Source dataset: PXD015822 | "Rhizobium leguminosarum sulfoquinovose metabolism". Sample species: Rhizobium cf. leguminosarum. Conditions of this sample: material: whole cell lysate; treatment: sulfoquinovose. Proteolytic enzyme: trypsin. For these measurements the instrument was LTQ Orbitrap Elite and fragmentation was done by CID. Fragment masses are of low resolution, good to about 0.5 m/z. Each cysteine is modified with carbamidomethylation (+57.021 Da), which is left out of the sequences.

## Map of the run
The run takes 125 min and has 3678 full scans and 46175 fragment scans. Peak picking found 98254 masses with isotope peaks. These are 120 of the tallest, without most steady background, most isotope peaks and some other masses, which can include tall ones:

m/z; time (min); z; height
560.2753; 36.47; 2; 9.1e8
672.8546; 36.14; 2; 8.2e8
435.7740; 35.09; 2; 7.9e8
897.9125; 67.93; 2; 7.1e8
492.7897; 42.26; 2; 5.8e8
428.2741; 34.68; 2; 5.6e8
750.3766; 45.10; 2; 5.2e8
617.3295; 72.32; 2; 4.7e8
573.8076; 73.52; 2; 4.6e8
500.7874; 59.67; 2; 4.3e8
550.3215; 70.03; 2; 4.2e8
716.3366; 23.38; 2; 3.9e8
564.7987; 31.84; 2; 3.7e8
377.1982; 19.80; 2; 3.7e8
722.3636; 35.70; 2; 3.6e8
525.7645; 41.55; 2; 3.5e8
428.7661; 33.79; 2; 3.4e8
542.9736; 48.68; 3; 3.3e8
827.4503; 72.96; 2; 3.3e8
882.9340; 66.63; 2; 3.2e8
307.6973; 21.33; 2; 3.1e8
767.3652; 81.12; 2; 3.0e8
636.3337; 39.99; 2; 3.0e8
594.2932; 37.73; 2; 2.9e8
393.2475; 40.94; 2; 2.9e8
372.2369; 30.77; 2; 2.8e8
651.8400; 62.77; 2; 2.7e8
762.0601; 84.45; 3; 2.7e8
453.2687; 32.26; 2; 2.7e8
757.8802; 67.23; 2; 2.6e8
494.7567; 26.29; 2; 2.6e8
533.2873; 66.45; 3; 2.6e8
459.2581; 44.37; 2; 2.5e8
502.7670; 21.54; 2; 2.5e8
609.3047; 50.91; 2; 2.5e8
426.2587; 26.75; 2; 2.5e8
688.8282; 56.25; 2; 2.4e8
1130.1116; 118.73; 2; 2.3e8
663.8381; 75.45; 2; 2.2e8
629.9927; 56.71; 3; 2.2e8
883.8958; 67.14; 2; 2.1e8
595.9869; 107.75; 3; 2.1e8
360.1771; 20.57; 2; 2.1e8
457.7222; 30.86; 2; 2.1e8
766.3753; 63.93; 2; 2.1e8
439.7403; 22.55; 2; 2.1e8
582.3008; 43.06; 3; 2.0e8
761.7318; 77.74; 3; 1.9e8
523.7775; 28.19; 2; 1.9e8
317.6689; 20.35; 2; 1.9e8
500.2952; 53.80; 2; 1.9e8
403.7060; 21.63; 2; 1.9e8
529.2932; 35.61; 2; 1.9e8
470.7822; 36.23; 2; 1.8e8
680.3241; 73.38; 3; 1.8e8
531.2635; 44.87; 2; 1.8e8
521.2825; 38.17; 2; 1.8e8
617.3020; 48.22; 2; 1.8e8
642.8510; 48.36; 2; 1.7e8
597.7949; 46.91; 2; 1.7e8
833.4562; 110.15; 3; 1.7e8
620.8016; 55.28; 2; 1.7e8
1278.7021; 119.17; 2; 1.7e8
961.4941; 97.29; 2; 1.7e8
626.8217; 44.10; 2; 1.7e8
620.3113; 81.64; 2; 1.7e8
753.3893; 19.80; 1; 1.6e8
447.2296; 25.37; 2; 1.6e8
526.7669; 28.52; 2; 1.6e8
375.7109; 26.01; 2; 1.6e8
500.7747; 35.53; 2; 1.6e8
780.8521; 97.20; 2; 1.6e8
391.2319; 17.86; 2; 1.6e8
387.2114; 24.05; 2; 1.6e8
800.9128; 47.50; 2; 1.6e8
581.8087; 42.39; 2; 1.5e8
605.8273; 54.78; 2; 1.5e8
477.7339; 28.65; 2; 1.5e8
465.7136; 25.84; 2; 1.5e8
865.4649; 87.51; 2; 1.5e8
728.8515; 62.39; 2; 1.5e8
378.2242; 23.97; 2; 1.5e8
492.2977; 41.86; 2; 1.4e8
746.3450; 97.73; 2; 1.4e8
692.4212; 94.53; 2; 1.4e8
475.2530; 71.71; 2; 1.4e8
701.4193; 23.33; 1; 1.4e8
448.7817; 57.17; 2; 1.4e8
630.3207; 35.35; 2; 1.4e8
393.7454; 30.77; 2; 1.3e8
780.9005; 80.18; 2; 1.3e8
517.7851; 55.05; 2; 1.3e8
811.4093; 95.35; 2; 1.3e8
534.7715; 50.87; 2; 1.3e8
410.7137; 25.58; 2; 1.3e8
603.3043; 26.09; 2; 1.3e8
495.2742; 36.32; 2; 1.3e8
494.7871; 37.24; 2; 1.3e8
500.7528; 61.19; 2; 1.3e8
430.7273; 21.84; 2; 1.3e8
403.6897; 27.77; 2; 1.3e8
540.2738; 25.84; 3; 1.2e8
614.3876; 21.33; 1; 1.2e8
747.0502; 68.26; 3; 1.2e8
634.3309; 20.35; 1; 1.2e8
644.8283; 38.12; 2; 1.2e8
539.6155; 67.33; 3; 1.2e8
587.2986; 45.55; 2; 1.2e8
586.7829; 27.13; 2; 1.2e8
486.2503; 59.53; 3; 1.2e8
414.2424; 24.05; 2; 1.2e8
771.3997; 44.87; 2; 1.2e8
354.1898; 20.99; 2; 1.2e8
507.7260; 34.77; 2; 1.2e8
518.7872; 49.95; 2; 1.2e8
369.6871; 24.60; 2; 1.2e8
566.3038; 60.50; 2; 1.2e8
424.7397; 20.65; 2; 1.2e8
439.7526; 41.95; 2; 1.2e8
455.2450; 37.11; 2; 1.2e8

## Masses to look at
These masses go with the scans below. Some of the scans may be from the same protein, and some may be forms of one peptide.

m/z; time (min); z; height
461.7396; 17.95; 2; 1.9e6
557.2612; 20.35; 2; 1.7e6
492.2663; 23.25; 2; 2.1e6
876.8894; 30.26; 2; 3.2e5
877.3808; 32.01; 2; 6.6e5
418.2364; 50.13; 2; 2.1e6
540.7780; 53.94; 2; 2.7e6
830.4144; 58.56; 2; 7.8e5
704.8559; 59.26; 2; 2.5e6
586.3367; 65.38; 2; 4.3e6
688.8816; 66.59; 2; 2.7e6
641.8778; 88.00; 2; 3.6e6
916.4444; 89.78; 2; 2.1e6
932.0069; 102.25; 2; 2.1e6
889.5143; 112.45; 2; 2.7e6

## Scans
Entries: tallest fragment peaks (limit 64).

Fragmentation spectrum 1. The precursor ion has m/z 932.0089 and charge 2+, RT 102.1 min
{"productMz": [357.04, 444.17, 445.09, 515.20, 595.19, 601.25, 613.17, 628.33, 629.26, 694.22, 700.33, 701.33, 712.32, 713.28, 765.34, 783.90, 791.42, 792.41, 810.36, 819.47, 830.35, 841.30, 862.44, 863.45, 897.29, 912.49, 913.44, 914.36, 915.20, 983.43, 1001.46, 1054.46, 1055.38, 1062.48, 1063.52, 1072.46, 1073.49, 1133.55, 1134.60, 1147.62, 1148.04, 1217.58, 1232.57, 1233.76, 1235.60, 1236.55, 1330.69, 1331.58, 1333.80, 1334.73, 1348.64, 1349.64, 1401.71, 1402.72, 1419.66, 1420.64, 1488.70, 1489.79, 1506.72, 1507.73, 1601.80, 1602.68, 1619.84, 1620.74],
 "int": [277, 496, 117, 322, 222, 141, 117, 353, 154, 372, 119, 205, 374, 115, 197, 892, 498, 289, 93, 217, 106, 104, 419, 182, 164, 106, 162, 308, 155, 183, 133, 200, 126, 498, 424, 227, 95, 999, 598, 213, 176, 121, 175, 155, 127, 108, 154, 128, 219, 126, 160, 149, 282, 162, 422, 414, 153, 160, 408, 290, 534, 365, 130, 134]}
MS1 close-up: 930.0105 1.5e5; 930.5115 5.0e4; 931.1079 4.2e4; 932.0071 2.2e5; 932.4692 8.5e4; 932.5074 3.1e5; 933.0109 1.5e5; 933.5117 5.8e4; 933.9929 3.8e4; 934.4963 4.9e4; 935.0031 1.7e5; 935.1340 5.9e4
Fragment assignments: {"y3 +LPK": 357.04, "y4 +S": 444.17, "y5 +A": 515.20, "y6 +L": 628.33, "y7 +Y": 791.42, "y8 +A": 862.44, "y10 +EA": 1062.48, "y11 +A": 1133.55, "y12 +V": 1232.57, "y13 +T": 1333.80, "b10": 1001.46, "b11 +A": 1072.46, "b12 +Y": 1235.60, "b13 +L": 1348.64, "b14 +A": 1419.66, "b15 +S": 1506.72, "b16 +L": 1619.84, "b6-H2O": 613.17, "b7-H2O": 712.32, "b9-H2O": 912.49, "b10-H2O": 983.43, "b11-H2O": 1054.46, "b12-H2O": 1217.58, "b13-H2O": 1330.69, "b14-H2O": 1401.71, "b15-H2O": 1488.70, "b16-H2O": 1601.80, "y4 isotope": 445.09, "y6 isotope": 629.26, "b7-H2O isotope": 713.28, "y7 isotope": 792.41, "y8 isotope": 863.45, "b11-H2O isotope": 1055.38, "y10 isotope": 1063.52, "b11 isotope": 1073.49, "y11 isotope": 1134.60, "y12 isotope": 1233.76, "b12 isotope": 1236.55, "b13-H2O isotope": 1331.58, "y13 isotope": 1334.73, "b13 isotope": 1349.64, "b14-H2O isotope": 1402.72, "b14 isotope": 1420.64, "b15-H2O isotope": 1489.79, "b15 isotope": 1507.73, "b16-H2O isotope": 1602.68, "b16 isotope": 1620.74}
Sequence: SVTELTVAEAAYLASLPK
P(correct): 0.99
Protein: Penicillin-binding protein 1A (GR204_23295, A0A6P0BAC3, Rhizobium leguminosarum)

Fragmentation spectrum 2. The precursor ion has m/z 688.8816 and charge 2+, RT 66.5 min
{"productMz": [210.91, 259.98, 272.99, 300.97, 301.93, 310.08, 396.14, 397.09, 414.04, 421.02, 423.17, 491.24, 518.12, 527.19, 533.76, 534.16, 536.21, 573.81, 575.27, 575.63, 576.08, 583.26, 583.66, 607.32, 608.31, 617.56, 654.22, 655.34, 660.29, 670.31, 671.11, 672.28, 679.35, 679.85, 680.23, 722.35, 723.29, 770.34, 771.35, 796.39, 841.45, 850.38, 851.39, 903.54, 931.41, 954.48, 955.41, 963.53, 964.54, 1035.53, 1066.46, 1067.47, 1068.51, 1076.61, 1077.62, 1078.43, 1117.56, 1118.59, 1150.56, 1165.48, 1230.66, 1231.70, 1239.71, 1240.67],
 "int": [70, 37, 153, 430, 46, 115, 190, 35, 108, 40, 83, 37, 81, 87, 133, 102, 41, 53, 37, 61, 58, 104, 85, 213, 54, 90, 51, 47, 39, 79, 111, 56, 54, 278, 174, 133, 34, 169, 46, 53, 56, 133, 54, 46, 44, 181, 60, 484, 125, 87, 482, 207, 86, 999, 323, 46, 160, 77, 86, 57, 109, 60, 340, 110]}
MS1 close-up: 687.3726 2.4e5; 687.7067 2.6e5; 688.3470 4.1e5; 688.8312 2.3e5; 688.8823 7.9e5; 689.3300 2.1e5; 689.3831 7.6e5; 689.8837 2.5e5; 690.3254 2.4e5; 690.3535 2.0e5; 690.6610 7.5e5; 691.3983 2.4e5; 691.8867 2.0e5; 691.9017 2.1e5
Fragment assignments: {"y3 +YLK": 423.17, "y4 +L": 536.21, "y5 +A": 607.32, "y6 +D": 722.35, "y7 +Q": 850.38, "y8 +L": 963.53, "y9 +I": 1076.61, "y10 +Y": 1239.71, "b2 +HY": 300.97, "b3 +I": 414.04, "b4 +L": 527.19, "b5 +Q": 655.34, "b6 +D": 770.34, "b7 +A": 841.45, "b8 +L": 954.48, "b9 +Y": 1117.56, "b10 +L": 1230.66, "b3-H2O": 396.14, "a2": 272.99, "precursor-H2O 2+": 679.85, "b3-H2O isotope": 397.09, "y5 isotope": 608.31, "y6 isotope": 723.29, "b6 isotope": 771.35, "y7 isotope": 851.39, "b8 isotope": 955.41, "y8 isotope": 964.54, "y9 isotope": 1077.62, "b9 isotope": 1118.59, "b10 isotope": 1231.70, "y10 isotope": 1240.67}
Sequence: HYILQDALYLK
P(correct): 0.99
Protein: Aminopyrimidine aminohydrolase (GGE16_000026, A0AAE2ST62, Rhizobium leguminosarum)

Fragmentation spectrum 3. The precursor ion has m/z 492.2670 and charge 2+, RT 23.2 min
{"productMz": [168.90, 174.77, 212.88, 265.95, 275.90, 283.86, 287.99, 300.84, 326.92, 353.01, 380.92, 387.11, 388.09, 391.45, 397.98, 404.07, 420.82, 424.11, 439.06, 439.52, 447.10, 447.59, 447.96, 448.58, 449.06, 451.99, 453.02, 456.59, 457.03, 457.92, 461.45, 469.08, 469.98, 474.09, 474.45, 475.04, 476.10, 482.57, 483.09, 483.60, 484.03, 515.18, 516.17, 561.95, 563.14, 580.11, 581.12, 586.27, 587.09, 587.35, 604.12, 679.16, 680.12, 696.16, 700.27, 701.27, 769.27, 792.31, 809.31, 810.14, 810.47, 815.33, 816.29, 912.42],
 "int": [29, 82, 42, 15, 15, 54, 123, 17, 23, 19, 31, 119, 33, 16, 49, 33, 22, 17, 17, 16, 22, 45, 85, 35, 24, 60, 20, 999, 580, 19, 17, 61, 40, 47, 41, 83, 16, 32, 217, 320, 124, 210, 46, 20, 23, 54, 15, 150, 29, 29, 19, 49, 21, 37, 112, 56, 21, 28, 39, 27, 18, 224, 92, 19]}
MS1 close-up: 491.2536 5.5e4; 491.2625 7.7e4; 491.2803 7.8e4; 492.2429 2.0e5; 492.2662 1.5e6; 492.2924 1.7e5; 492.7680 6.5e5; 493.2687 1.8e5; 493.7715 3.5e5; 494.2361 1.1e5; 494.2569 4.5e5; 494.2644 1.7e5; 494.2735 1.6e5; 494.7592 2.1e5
Fragment assignments: {"y2 +LR": 287.99, "y3 +V": 387.11, "y4 +Q": 515.18, "y5 +A": 586.27, "y6 +N": 700.27, "y7 +D": 815.33, "y8 2+ +P": 456.59, "b2 +AP": 168.90, "b3 +D": 283.86, "b4 +N": 397.98, "b5 +A": 469.08, "b7 +QV": 696.16, "b8 +L": 809.31, "b4-NH3": 380.92, "b5-NH3": 451.99, "b6-NH3": 580.11, "b7-NH3": 679.16, "b8-NH3": 792.31, "precursor-H2O 2+": 483.60, "y3 isotope": 388.09, "b5-NH3 isotope": 453.02, "y4 isotope": 516.17, "b6-NH3 isotope": 581.12, "y5 isotope": 587.09, "b7-NH3 isotope": 680.12, "y6 isotope": 701.27, "y7 isotope": 816.29}
Sequence: APDNAQVLR
P(correct): 0.99
Protein: Aminopyrimidine aminohydrolase (GGE16_000026, A0AAE2ST62, Rhizobium leguminosarum)

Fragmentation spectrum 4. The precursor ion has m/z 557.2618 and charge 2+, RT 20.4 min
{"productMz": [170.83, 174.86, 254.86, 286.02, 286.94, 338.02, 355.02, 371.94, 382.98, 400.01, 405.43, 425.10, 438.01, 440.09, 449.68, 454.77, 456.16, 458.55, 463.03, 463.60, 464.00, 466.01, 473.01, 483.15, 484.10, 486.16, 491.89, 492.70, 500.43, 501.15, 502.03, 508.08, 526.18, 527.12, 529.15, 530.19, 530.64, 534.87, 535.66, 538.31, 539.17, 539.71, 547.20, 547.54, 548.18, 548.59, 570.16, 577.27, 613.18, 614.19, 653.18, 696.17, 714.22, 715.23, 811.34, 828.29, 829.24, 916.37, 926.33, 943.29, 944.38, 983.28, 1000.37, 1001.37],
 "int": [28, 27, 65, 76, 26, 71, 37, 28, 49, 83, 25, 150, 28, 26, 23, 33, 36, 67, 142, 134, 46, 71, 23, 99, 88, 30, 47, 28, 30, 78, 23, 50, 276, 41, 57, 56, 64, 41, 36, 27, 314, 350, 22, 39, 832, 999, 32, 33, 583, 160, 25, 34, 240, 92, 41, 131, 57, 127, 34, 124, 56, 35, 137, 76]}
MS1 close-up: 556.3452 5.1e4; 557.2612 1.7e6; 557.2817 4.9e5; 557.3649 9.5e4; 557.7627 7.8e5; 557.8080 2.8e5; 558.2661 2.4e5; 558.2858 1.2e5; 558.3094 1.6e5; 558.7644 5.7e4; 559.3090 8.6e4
Fragment assignments: {"y2 +YR": 338.02, "y3 +S": 425.10, "y4 +T": 526.18, "y5 +S": 613.18, "y6 +T": 714.22, "y7 +N": 828.29, "y8 +D": 943.29, "y9 +G": 1000.37, "b3 +LGD": 286.02, "b4 +N": 400.01, "b5 +T": 501.15, "y4-H2O": 508.08, "y6-H2O": 696.17, "y7-NH3": 811.34, "y8-NH3": 926.33, "y8-H2O 2+": 463.03, "y9-NH3": 983.28, "b4-NH3": 382.98, "b5-H2O": 483.15, "b6-H2O": 570.16, "precursor-H2O 2+": 548.59, "b5 isotope": 502.03, "y4 isotope": 527.12, "y5 isotope": 614.19, "y6 isotope": 715.23, "y7 isotope": 829.24, "y8 isotope": 944.38, "y9 isotope": 1001.37}
Sequence: LGDNTSTSYR
P(correct): 0.99
Protein: a variant or close relative of Penicillin-binding protein 1A (GR204_23295, A0A6P0BAC3, Rhizobium leguminosarum)

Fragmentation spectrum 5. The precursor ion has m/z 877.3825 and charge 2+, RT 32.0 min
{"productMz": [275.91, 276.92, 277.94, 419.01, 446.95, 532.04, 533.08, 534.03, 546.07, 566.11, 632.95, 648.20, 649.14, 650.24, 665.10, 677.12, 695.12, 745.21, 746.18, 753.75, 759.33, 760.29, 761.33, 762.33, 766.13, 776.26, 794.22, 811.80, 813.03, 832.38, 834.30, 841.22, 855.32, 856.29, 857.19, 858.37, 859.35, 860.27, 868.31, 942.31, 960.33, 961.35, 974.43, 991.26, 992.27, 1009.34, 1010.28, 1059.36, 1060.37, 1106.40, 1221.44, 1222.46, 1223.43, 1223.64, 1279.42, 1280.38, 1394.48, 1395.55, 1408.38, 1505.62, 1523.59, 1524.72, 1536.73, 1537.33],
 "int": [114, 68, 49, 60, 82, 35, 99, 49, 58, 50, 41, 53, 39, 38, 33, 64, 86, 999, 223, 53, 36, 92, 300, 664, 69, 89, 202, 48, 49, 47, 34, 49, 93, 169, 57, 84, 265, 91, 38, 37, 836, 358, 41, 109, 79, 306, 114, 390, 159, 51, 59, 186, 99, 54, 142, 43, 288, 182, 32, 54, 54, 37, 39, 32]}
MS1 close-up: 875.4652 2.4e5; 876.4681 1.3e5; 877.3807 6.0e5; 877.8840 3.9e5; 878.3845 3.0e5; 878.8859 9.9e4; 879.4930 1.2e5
Fragment assignments: {"y5": 533.08, "y6 +D": 648.20, "y7 +P": 745.21, "y9 +SQ": 960.33, "y10 +V": 1059.36, "y11 +Y": 1222.46, "y12 +G": 1279.42, "y13 +N(deam)": 1394.48, "y14 +E": 1523.59, "y14 2+": 762.33, "y15 2+ +V": 811.80, "b5": 532.04, "b6 +Y": 695.12, "b7 +V": 794.22, "b9 +SQ": 1009.34, "b10 +P": 1106.40, "b11 +D": 1221.44, "y8-H2O": 855.32, "y8-NH3": 856.29, "y9-H2O": 942.31, "y14-H2O": 1505.62, "b6-H2O": 677.12, "b7-H2O": 776.26, "b9-H2O": 991.26, "a4": 446.95, "precursor-H2O 2+": 868.31, "y7 isotope": 746.18, "y8-NH3 isotope": 857.19, "y9 isotope": 961.35, "b9 isotope": 1010.28, "y10 isotope": 1060.37, "y11 isotope": 1223.43, "y12 isotope": 1280.38, "y13 isotope": 1395.55, "y14 isotope": 1524.72}
Sequence: MVEN(deam)GYVSQPDGEEAK
P(correct): 0.98
Protein: Penicillin-binding protein 1A (GR204_23295, A0A6P0BAC3, Rhizobium leguminosarum)

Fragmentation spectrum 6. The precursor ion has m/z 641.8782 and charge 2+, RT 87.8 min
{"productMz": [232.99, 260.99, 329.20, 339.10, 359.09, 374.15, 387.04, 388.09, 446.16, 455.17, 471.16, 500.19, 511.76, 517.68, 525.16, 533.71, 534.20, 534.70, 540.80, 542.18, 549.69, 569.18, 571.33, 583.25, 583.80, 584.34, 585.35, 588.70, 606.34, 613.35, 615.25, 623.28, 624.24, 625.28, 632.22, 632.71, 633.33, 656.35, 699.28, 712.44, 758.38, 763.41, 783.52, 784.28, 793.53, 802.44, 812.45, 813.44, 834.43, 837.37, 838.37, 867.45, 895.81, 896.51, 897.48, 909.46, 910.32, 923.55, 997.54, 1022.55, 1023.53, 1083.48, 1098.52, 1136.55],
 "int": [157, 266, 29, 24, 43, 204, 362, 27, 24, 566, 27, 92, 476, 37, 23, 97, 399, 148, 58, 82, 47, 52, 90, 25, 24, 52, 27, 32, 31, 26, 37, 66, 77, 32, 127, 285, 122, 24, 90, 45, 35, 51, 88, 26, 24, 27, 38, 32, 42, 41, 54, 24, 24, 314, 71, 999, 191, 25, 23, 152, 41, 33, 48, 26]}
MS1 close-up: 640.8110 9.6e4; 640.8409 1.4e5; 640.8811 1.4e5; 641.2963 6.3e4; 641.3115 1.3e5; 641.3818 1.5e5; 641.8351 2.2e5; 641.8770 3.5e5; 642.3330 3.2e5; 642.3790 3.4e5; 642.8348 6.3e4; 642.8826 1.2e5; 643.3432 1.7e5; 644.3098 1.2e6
Fragment assignments: {"y3 +PDR": 387.04, "y4 +I": 500.19, "y5 +A": 571.33, "y6 +Q": 699.28, "y7 +I": 812.45, "y8 +P": 909.46, "y8 2+": 455.17, "y9 +L": 1022.55, "y9 2+": 511.76, "b2 +LF": 260.99, "b3 +L": 374.15, "b4 +P": 471.16, "b5 +I": 584.34, "b6 +Q": 712.44, "b7 +A": 783.52, "b8 +I": 896.51, "a2": 232.99, "precursor-H2O 2+": 632.71, "y3 isotope": 388.09, "b8 isotope": 897.48, "y8 isotope": 910.32, "y9 isotope": 1023.53}
Sequence: LFLPIQAIPDR
P(correct): 0.99
Protein: Penicillin-binding protein 1A (GR204_23295, A0A6P0BAC3, Rhizobium leguminosarum)

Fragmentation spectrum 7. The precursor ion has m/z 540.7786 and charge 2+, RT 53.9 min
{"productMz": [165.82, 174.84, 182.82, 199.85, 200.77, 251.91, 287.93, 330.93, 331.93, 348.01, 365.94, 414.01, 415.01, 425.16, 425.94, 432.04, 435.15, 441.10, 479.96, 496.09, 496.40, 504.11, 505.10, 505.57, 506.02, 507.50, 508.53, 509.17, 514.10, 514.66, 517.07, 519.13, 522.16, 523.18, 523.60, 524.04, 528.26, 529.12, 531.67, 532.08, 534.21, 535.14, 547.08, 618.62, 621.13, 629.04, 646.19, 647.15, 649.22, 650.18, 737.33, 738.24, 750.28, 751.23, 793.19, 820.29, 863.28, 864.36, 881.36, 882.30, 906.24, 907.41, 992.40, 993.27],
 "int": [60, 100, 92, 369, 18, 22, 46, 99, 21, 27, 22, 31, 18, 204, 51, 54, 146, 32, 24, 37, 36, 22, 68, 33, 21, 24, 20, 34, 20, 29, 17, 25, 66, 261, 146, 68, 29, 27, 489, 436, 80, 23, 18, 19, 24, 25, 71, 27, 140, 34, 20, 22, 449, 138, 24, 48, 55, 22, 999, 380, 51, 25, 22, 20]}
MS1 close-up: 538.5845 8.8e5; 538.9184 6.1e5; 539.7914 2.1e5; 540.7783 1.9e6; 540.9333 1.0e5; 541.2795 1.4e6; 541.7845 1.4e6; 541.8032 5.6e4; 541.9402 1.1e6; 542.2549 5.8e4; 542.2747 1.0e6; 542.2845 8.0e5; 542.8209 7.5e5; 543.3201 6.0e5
Fragment assignments: {"y1 +R": 174.84, "y2 +I": 287.93, "y3 +F": 435.15, "y4 +V": 534.21, "y5 +D": 649.22, "y6 +T": 750.28, "y7 +M": 881.36, "y7 2+": 441.10, "y8 2+ +Q": 505.10, "b2 +AQ": 199.85, "b3 +M": 330.93, "b4 +T": 432.04, "b5 +D": 547.08, "b6 +V": 646.19, "b7 +F": 793.19, "b8 +I": 906.24, "y7-H2O": 863.28, "y8-NH3": 992.40, "b2-NH3": 182.82, "b4-H2O": 414.01, "b6-NH3": 629.04, "a5": 519.13, "precursor-H2O 2+": 531.67, "y4 isotope": 535.14, "b6 isotope": 647.15, "y5 isotope": 650.18, "y6 isotope": 751.23, "y7 isotope": 882.30, "b8 isotope": 907.41}
Sequence: AQMTDVFIR
P(correct): 0.99
Protein: a variant or close relative of Aminopyrimidine aminohydrolase (GGE16_000026, A0AAE2ST62, Rhizobium leguminosarum)

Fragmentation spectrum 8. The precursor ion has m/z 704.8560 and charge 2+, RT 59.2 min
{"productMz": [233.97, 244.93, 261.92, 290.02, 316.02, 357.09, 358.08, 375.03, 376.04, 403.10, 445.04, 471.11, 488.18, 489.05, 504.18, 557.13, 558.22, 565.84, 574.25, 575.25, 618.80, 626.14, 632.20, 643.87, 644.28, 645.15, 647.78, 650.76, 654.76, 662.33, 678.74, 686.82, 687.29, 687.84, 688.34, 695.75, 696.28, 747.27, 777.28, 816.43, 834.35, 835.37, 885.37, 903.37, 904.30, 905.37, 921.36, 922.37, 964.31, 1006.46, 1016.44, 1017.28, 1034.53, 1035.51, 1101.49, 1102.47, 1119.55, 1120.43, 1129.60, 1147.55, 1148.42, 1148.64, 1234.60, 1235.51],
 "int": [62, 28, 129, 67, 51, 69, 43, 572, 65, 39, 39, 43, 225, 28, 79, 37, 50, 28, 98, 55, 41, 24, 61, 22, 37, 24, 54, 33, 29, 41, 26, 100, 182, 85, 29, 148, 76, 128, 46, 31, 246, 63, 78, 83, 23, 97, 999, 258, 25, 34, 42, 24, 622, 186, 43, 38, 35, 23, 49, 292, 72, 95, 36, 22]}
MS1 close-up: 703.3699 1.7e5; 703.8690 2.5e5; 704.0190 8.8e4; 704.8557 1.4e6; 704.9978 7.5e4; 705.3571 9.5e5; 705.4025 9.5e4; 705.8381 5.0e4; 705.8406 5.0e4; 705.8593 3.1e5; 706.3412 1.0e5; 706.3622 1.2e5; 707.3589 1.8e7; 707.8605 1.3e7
Fragment assignments: {"y2 +DR": 290.02, "y3 +I": 403.10, "y4 +T": 504.18, "y5 +Q": 632.20, "y6 +D": 747.27, "y7 +S": 834.35, "y8 +S": 921.36, "y9 +L": 1034.53, "y10 +L": 1147.55, "y10 2+": 574.25, "y11 2+ +F": 647.78, "b2 +NF": 261.92, "b3 +L": 375.03, "b4 +L": 488.18, "b5 +S": 575.25, "b6 +S": 662.33, "b7 +D": 777.28, "b8 +Q": 905.37, "b9 +T": 1006.46, "b10 +I": 1119.55, "b11 +D": 1234.60, "y8-H2O": 903.37, "y9-H2O": 1016.44, "y10-H2O": 1129.60, "b2-NH3": 244.93, "b3-H2O": 357.09, "b4-NH3": 471.11, "b5-NH3": 558.22, "b6-H2O": 644.28, "b10-H2O": 1101.49, "a2": 233.97, "precursor-H2O 2+": 695.75, "b3 isotope": 376.04, "b4 isotope": 489.05, "y7 isotope": 835.37, "y8 isotope": 922.37, "y9-H2O isotope": 1017.28, "y9 isotope": 1035.51, "b10 isotope": 1120.43, "y10 isotope": 1148.42, "b11 isotope": 1235.51}
Sequence: NFLLSSDQTIDR
P(correct): 0.99
Protein: Penicillin-binding protein 1A (GR204_23295, A0A6P0BAC3, Rhizobium leguminosarum)

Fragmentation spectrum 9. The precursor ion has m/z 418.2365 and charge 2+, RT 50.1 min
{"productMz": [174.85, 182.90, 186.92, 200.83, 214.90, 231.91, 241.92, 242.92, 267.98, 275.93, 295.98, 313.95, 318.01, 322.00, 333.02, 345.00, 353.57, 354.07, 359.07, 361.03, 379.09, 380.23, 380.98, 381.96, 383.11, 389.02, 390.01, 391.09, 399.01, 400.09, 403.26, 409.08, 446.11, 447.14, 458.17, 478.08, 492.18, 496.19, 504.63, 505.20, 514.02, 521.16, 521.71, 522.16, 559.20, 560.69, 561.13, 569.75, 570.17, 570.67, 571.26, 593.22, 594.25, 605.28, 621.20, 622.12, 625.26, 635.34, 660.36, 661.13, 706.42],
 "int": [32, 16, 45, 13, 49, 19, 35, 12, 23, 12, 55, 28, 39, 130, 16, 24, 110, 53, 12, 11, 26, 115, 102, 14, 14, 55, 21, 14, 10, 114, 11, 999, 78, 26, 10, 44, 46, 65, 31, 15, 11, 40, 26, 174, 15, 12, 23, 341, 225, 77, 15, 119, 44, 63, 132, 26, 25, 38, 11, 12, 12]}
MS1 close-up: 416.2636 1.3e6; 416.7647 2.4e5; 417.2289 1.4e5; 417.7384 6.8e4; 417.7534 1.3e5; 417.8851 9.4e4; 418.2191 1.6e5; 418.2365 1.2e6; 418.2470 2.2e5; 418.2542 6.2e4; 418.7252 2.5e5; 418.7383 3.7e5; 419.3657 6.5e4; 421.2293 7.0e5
Fragment assignments: {"y2 +FR": 322.00, "y4 +LS": 522.16, "y5 +I": 635.34, "y6 2+ +A": 353.57, "b3 +EAI": 313.95, "b3-H2O": 295.98, "b5-H2O": 496.19}
Sequence: EAILSFR
P(correct): 0.90
Protein: Penicillin-binding protein 1A (GR204_23295, A0A6P0BAC3, Rhizobium leguminosarum)

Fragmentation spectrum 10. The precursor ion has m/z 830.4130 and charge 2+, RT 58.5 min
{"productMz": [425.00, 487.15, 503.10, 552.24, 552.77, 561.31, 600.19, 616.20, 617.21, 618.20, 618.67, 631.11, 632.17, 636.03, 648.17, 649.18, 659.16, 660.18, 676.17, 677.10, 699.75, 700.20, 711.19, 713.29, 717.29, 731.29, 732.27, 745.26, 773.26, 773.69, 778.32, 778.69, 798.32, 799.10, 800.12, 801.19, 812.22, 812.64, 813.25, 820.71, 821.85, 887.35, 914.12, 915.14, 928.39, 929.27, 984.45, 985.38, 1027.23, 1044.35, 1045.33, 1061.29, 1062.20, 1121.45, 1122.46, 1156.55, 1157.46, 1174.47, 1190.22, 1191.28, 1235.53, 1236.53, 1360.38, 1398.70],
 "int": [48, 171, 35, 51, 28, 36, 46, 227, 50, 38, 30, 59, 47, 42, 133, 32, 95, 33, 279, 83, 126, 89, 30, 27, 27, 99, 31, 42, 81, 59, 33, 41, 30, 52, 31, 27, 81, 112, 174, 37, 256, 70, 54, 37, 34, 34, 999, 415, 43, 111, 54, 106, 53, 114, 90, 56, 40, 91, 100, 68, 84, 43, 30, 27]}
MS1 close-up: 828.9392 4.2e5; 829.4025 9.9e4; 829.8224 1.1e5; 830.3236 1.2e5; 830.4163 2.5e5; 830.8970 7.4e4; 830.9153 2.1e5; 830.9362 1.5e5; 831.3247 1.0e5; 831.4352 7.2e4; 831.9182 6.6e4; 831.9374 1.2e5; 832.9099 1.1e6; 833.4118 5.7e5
Fragment assignments: {"y5": 503.10, "y6 +L": 616.20, "y7 +D": 731.29, "y9 +GV": 887.35, "y10 +P": 984.45, "y11 +H": 1121.45, "y11 2+": 561.31, "y12 +N": 1235.53, "y13 +Y": 1398.70, "y13 2+": 699.75, "b3 +NFY": 425.00, "b5 +NH": 676.17, "b6 +P": 773.26, "b9 +GVD": 1044.35, "b10 +L": 1157.46, "y7-H2O": 713.29, "b5-NH3": 659.16, "b7-H2O": 812.22, "b7-NH3": 813.25, "b9-NH3": 1027.23, "a5": 648.17, "a6": 745.26, "y6 isotope": 617.21, "b5-NH3 isotope": 660.18, "b5 isotope": 677.10, "y7 isotope": 732.27, "y10 isotope": 985.38, "b9 isotope": 1045.33, "y11 isotope": 1122.46, "y12 isotope": 1236.53}
Sequence: NFYNHPGVDLTGLGR
P(correct): 0.99
Protein: Penicillin-binding protein 1A (GR204_23295, A0A6P0BAC3, Rhizobium leguminosarum)

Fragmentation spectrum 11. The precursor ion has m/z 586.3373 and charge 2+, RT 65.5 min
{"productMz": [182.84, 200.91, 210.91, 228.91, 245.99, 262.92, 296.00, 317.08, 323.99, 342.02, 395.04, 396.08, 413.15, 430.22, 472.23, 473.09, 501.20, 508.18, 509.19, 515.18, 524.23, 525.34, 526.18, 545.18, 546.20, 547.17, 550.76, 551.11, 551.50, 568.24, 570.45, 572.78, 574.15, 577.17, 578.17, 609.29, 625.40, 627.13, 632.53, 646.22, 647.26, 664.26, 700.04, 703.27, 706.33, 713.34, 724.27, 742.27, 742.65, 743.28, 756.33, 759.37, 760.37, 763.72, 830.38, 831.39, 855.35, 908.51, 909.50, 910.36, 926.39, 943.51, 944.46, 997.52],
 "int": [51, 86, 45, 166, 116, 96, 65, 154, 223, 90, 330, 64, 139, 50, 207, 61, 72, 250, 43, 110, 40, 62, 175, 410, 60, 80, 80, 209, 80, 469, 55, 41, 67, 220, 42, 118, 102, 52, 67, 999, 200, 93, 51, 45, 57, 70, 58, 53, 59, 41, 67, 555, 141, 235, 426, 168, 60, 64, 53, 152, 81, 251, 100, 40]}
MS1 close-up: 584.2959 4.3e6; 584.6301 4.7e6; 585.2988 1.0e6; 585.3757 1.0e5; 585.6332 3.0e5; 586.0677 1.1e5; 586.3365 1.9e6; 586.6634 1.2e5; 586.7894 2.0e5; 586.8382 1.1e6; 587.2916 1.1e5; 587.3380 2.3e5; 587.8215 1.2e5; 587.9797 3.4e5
Fragment assignments: {"y2 +AR": 245.99, "y3 +A": 317.08, "y4 +I": 430.22, "y5 +D": 545.18, "y6 +T": 646.22, "y7 +L": 759.37, "y8 +A": 830.38, "y9 +I": 943.51, "y9 2+": 472.23, "b2 +EV": 228.91, "b3 +I": 342.02, "b4 +A": 413.15, "b5 +L": 526.18, "b6 +T": 627.13, "b8 +DI": 855.35, "b9 +A": 926.39, "b10 +A": 997.52, "b2-H2O": 210.91, "b3-H2O": 323.99, "b4-H2O": 395.04, "b5-H2O": 508.18, "b6-H2O": 609.29, "b7-H2O": 724.27, "b9-H2O": 908.51, "a2": 200.91, "precursor-H2O 2+": 577.17, "b5-H2O isotope": 509.19, "y5 isotope": 546.20, "y6 isotope": 647.26, "y7 isotope": 760.37, "y8 isotope": 831.39, "y9 isotope": 944.46}
Sequence: EVIALTDIAAR
P(correct): 0.99
Protein: Aminopyrimidine aminohydrolase (GGE16_000026, A0AAE2ST62, Rhizobium leguminosarum)

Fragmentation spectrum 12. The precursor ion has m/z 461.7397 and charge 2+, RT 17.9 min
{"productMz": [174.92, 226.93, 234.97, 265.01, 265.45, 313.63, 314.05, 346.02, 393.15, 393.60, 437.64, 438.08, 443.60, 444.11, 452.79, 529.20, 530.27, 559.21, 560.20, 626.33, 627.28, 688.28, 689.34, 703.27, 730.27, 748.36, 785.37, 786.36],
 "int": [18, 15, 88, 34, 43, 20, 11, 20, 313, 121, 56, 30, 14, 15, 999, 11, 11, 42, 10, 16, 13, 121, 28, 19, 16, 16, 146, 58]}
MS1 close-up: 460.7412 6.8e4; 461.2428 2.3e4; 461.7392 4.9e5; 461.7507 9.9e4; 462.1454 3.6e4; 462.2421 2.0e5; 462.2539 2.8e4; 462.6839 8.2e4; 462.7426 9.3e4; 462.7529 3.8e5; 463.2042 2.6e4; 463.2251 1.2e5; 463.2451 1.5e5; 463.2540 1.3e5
Fragment assignments: {"y5": 559.21, "y6 +E": 688.28, "y7 +P": 785.37, "y7 2+": 393.15, "b2 +HP": 234.97, "b3-H2O": 346.02, "precursor-H2O 2+": 452.79, "y5 isotope": 560.20, "y6 isotope": 689.34, "y7 isotope": 786.36}
Sequence: HPEAALER
P(correct): 0.95
Protein: Penicillin-binding protein 1A (GR204_23295, A0A6P0BAC3, Rhizobium leguminosarum)

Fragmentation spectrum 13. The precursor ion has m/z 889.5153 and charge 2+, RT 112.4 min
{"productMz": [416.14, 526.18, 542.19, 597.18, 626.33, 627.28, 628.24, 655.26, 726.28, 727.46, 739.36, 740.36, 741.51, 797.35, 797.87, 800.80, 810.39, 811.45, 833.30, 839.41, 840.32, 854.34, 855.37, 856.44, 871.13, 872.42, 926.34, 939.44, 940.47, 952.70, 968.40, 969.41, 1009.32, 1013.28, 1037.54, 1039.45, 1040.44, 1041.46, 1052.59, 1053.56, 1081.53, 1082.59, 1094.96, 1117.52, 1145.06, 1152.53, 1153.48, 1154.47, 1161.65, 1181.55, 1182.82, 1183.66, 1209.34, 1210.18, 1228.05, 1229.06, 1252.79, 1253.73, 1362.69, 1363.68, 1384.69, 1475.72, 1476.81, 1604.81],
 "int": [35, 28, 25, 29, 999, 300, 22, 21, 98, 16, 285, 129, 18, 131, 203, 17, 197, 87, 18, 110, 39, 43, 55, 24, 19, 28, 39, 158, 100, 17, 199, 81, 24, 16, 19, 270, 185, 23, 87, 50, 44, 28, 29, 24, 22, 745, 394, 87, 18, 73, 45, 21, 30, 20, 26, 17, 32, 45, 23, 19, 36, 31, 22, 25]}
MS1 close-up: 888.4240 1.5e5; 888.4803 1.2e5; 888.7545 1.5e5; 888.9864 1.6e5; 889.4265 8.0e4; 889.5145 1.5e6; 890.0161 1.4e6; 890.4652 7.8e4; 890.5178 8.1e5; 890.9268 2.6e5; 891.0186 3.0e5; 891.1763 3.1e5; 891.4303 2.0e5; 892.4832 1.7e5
Fragment assignments: {"y3 +LQR": 416.14, "y5 +PL": 626.33, "y6 +L": 739.36, "y7 +A": 810.39, "y8 +E": 939.44, "y9 +I": 1052.59, "y10 +E": 1181.55, "y14 2+": 797.87, "b5": 526.18, "b6 +A": 597.18, "b7 +E": 726.28, "b8 +I": 839.41, "b9 +E": 968.40, "b10 +A": 1039.45, "b11 +L": 1152.53, "b13 +PL": 1362.69, "b14 +L": 1475.72, "y5 isotope": 627.28, "b7 isotope": 727.46, "y6 isotope": 740.36, "y7 isotope": 811.45, "b8 isotope": 840.32, "y8 isotope": 940.47, "b9 isotope": 969.41, "b10 isotope": 1040.44, "y9 isotope": 1053.56, "b11 isotope": 1153.48, "b13 isotope": 1363.68, "b14 isotope": 1476.81}
Sequence: IAPIMAEIEALPLLQR
P(correct): 0.99
Protein: Aminopyrimidine aminohydrolase (GGE16_000026, A0AAE2ST62, Rhizobium leguminosarum)

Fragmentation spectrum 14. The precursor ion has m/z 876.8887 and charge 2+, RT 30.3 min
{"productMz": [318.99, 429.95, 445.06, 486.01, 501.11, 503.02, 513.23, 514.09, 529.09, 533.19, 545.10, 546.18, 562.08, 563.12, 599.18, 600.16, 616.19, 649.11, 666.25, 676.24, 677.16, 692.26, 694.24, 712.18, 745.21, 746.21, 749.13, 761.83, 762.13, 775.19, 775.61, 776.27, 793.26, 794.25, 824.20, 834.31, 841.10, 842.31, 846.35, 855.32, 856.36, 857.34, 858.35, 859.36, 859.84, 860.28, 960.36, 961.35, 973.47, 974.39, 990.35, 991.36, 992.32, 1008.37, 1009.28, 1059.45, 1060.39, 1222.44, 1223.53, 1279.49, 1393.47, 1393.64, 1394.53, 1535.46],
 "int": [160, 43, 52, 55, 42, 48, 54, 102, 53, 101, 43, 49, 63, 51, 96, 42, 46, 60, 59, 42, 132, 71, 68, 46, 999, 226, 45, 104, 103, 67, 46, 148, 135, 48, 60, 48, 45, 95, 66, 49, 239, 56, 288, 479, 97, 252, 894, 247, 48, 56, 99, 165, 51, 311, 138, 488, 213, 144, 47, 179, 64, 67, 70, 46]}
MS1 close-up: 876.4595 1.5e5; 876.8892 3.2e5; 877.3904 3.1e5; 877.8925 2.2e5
Compared with scan 5, the neutral mass is about 0.99 Da lighter. The peaks in common include scan 5's y5, y7, y9, y10, y11, y12 and y14 2+.
Fragment assignments: {"y5": 533.19, "y7 +PD": 745.21, "y9 +SQ": 960.36, "y10 +V": 1059.45, "y11 +Y": 1222.44, "y12 +G": 1279.49, "y13 +N": 1393.64, "y14 2+ +E": 761.83, "b6": 694.24, "b7 +V": 793.26, "b9 +SQ": 1008.37, "b14": 1535.46, "y8-H2O": 855.32, "y8-NH3": 856.36, "b5-H2O": 513.23, "b5-NH3": 514.09, "b6-H2O": 676.24, "b6-NH3": 677.16, "b7-H2O": 775.19, "b7-NH3": 776.27, "b9-H2O": 990.35, "b9-NH3": 991.36, "a6": 666.25, "y7 isotope": 746.21, "b7 isotope": 794.25, "y8-NH3 isotope": 857.34, "y9 isotope": 961.35, "b9-NH3 isotope": 992.32, "b9 isotope": 1009.28, "y10 isotope": 1060.39, "y11 isotope": 1223.53, "y13 isotope": 1394.53}
Sequence: MVENGYVSQPDGEEAK
P(correct): 0.99
Protein: Penicillin-binding protein 1A (GR204_23295, A0A6P0BAC3, Rhizobium leguminosarum)

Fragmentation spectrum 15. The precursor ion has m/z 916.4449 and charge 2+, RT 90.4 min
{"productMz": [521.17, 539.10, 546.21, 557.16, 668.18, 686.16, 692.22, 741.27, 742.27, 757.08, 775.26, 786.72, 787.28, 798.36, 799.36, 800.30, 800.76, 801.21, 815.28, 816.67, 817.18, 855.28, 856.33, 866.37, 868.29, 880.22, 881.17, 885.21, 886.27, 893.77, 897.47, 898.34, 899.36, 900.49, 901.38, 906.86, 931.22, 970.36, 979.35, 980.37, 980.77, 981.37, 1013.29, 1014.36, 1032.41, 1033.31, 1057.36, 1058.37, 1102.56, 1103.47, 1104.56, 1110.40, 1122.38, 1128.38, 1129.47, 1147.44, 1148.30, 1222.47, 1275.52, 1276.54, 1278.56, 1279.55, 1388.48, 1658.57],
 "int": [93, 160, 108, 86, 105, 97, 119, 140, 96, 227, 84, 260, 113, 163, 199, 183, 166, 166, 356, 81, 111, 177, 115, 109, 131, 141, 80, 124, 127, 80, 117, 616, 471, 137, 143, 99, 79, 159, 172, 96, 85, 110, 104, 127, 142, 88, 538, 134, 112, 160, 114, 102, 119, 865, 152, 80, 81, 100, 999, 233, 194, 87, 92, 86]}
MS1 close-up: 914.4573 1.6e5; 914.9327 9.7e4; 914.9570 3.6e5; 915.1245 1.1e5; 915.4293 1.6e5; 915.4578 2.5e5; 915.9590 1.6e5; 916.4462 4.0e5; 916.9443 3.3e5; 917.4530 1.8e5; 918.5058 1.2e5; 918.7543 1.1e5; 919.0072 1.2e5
Fragment assignments: {"y6": 692.22, "y7 +Y": 855.28, "y8 +D": 970.36, "y9 +S": 1057.36, "y10 +A": 1128.38, "y11 +F": 1275.52, "y12 +L": 1388.48, "y15 2+ +GPS": 815.28, "b6": 557.16, "b8 +FA": 775.26, "y10-H2O": 1110.40, "b6-H2O": 539.10, "b7-H2O": 686.16, "b11-H2O": 1122.38, "y7 isotope": 856.33, "y9 isotope": 1058.37, "y10 isotope": 1129.47, "y11 isotope": 1276.54}
Sequence: TTGPSLFASDYFAEAVR
P(correct): 0.99
Protein: Penicillin-binding protein 1A (GR204_23295, A0A6P0BAC3, Rhizobium leguminosarum)

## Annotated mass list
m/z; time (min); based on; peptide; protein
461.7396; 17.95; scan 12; HPEAALER; Penicillin-binding protein 1A (A0A6P0BAC3)
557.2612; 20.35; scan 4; LGDNTSTSYR; a variant or close relative of Penicillin-binding protein 1A (A0A6P0BAC3)
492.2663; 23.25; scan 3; APDNAQVLR; Aminopyrimidine aminohydrolase (A0AAE2ST62)
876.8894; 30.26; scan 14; MVENGYVSQPDGEEAK; Penicillin-binding protein 1A (A0A6P0BAC3)
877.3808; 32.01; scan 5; MVEN(deam)GYVSQPDGEEAK; Penicillin-binding protein 1A (A0A6P0BAC3)
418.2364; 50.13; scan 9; EAILSFR; Penicillin-binding protein 1A (A0A6P0BAC3)
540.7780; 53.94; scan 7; AQMTDVFIR; a variant or close relative of Aminopyrimidine aminohydrolase (A0AAE2ST62)
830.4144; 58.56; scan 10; NFYNHPGVDLTGLGR; Penicillin-binding protein 1A (A0A6P0BAC3)
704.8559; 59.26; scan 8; NFLLSSDQTIDR; Penicillin-binding protein 1A (A0A6P0BAC3)
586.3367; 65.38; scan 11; EVIALTDIAAR; Aminopyrimidine aminohydrolase (A0AAE2ST62)
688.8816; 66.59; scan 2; HYILQDALYLK; Aminopyrimidine aminohydrolase (A0AAE2ST62)
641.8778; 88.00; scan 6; LFLPIQAIPDR; Penicillin-binding protein 1A (A0A6P0BAC3)
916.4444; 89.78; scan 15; TTGPSLFASDYFAEAVR; Penicillin-binding protein 1A (A0A6P0BAC3)
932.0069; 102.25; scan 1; SVTELTVAEAAYLASLPK; Penicillin-binding protein 1A (A0A6P0BAC3)
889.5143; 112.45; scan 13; IAPIMAEIEALPLLQR; Aminopyrimidine aminohydrolase (A0AAE2ST62)

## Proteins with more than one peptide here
- Scans 1, 4, 5, 6, 8, 9, 10, 12, 14 and 15: 9 peptides of Penicillin-binding protein 1A (GR204_23295, A0A6P0BAC3, Rhizobium leguminosarum) or of its close relatives.
- Scans 2, 3, 7, 11 and 13: 5 peptides of Aminopyrimidine aminohydrolase (GGE16_000026, A0AAE2ST62, Rhizobium leguminosarum) or of its close relatives.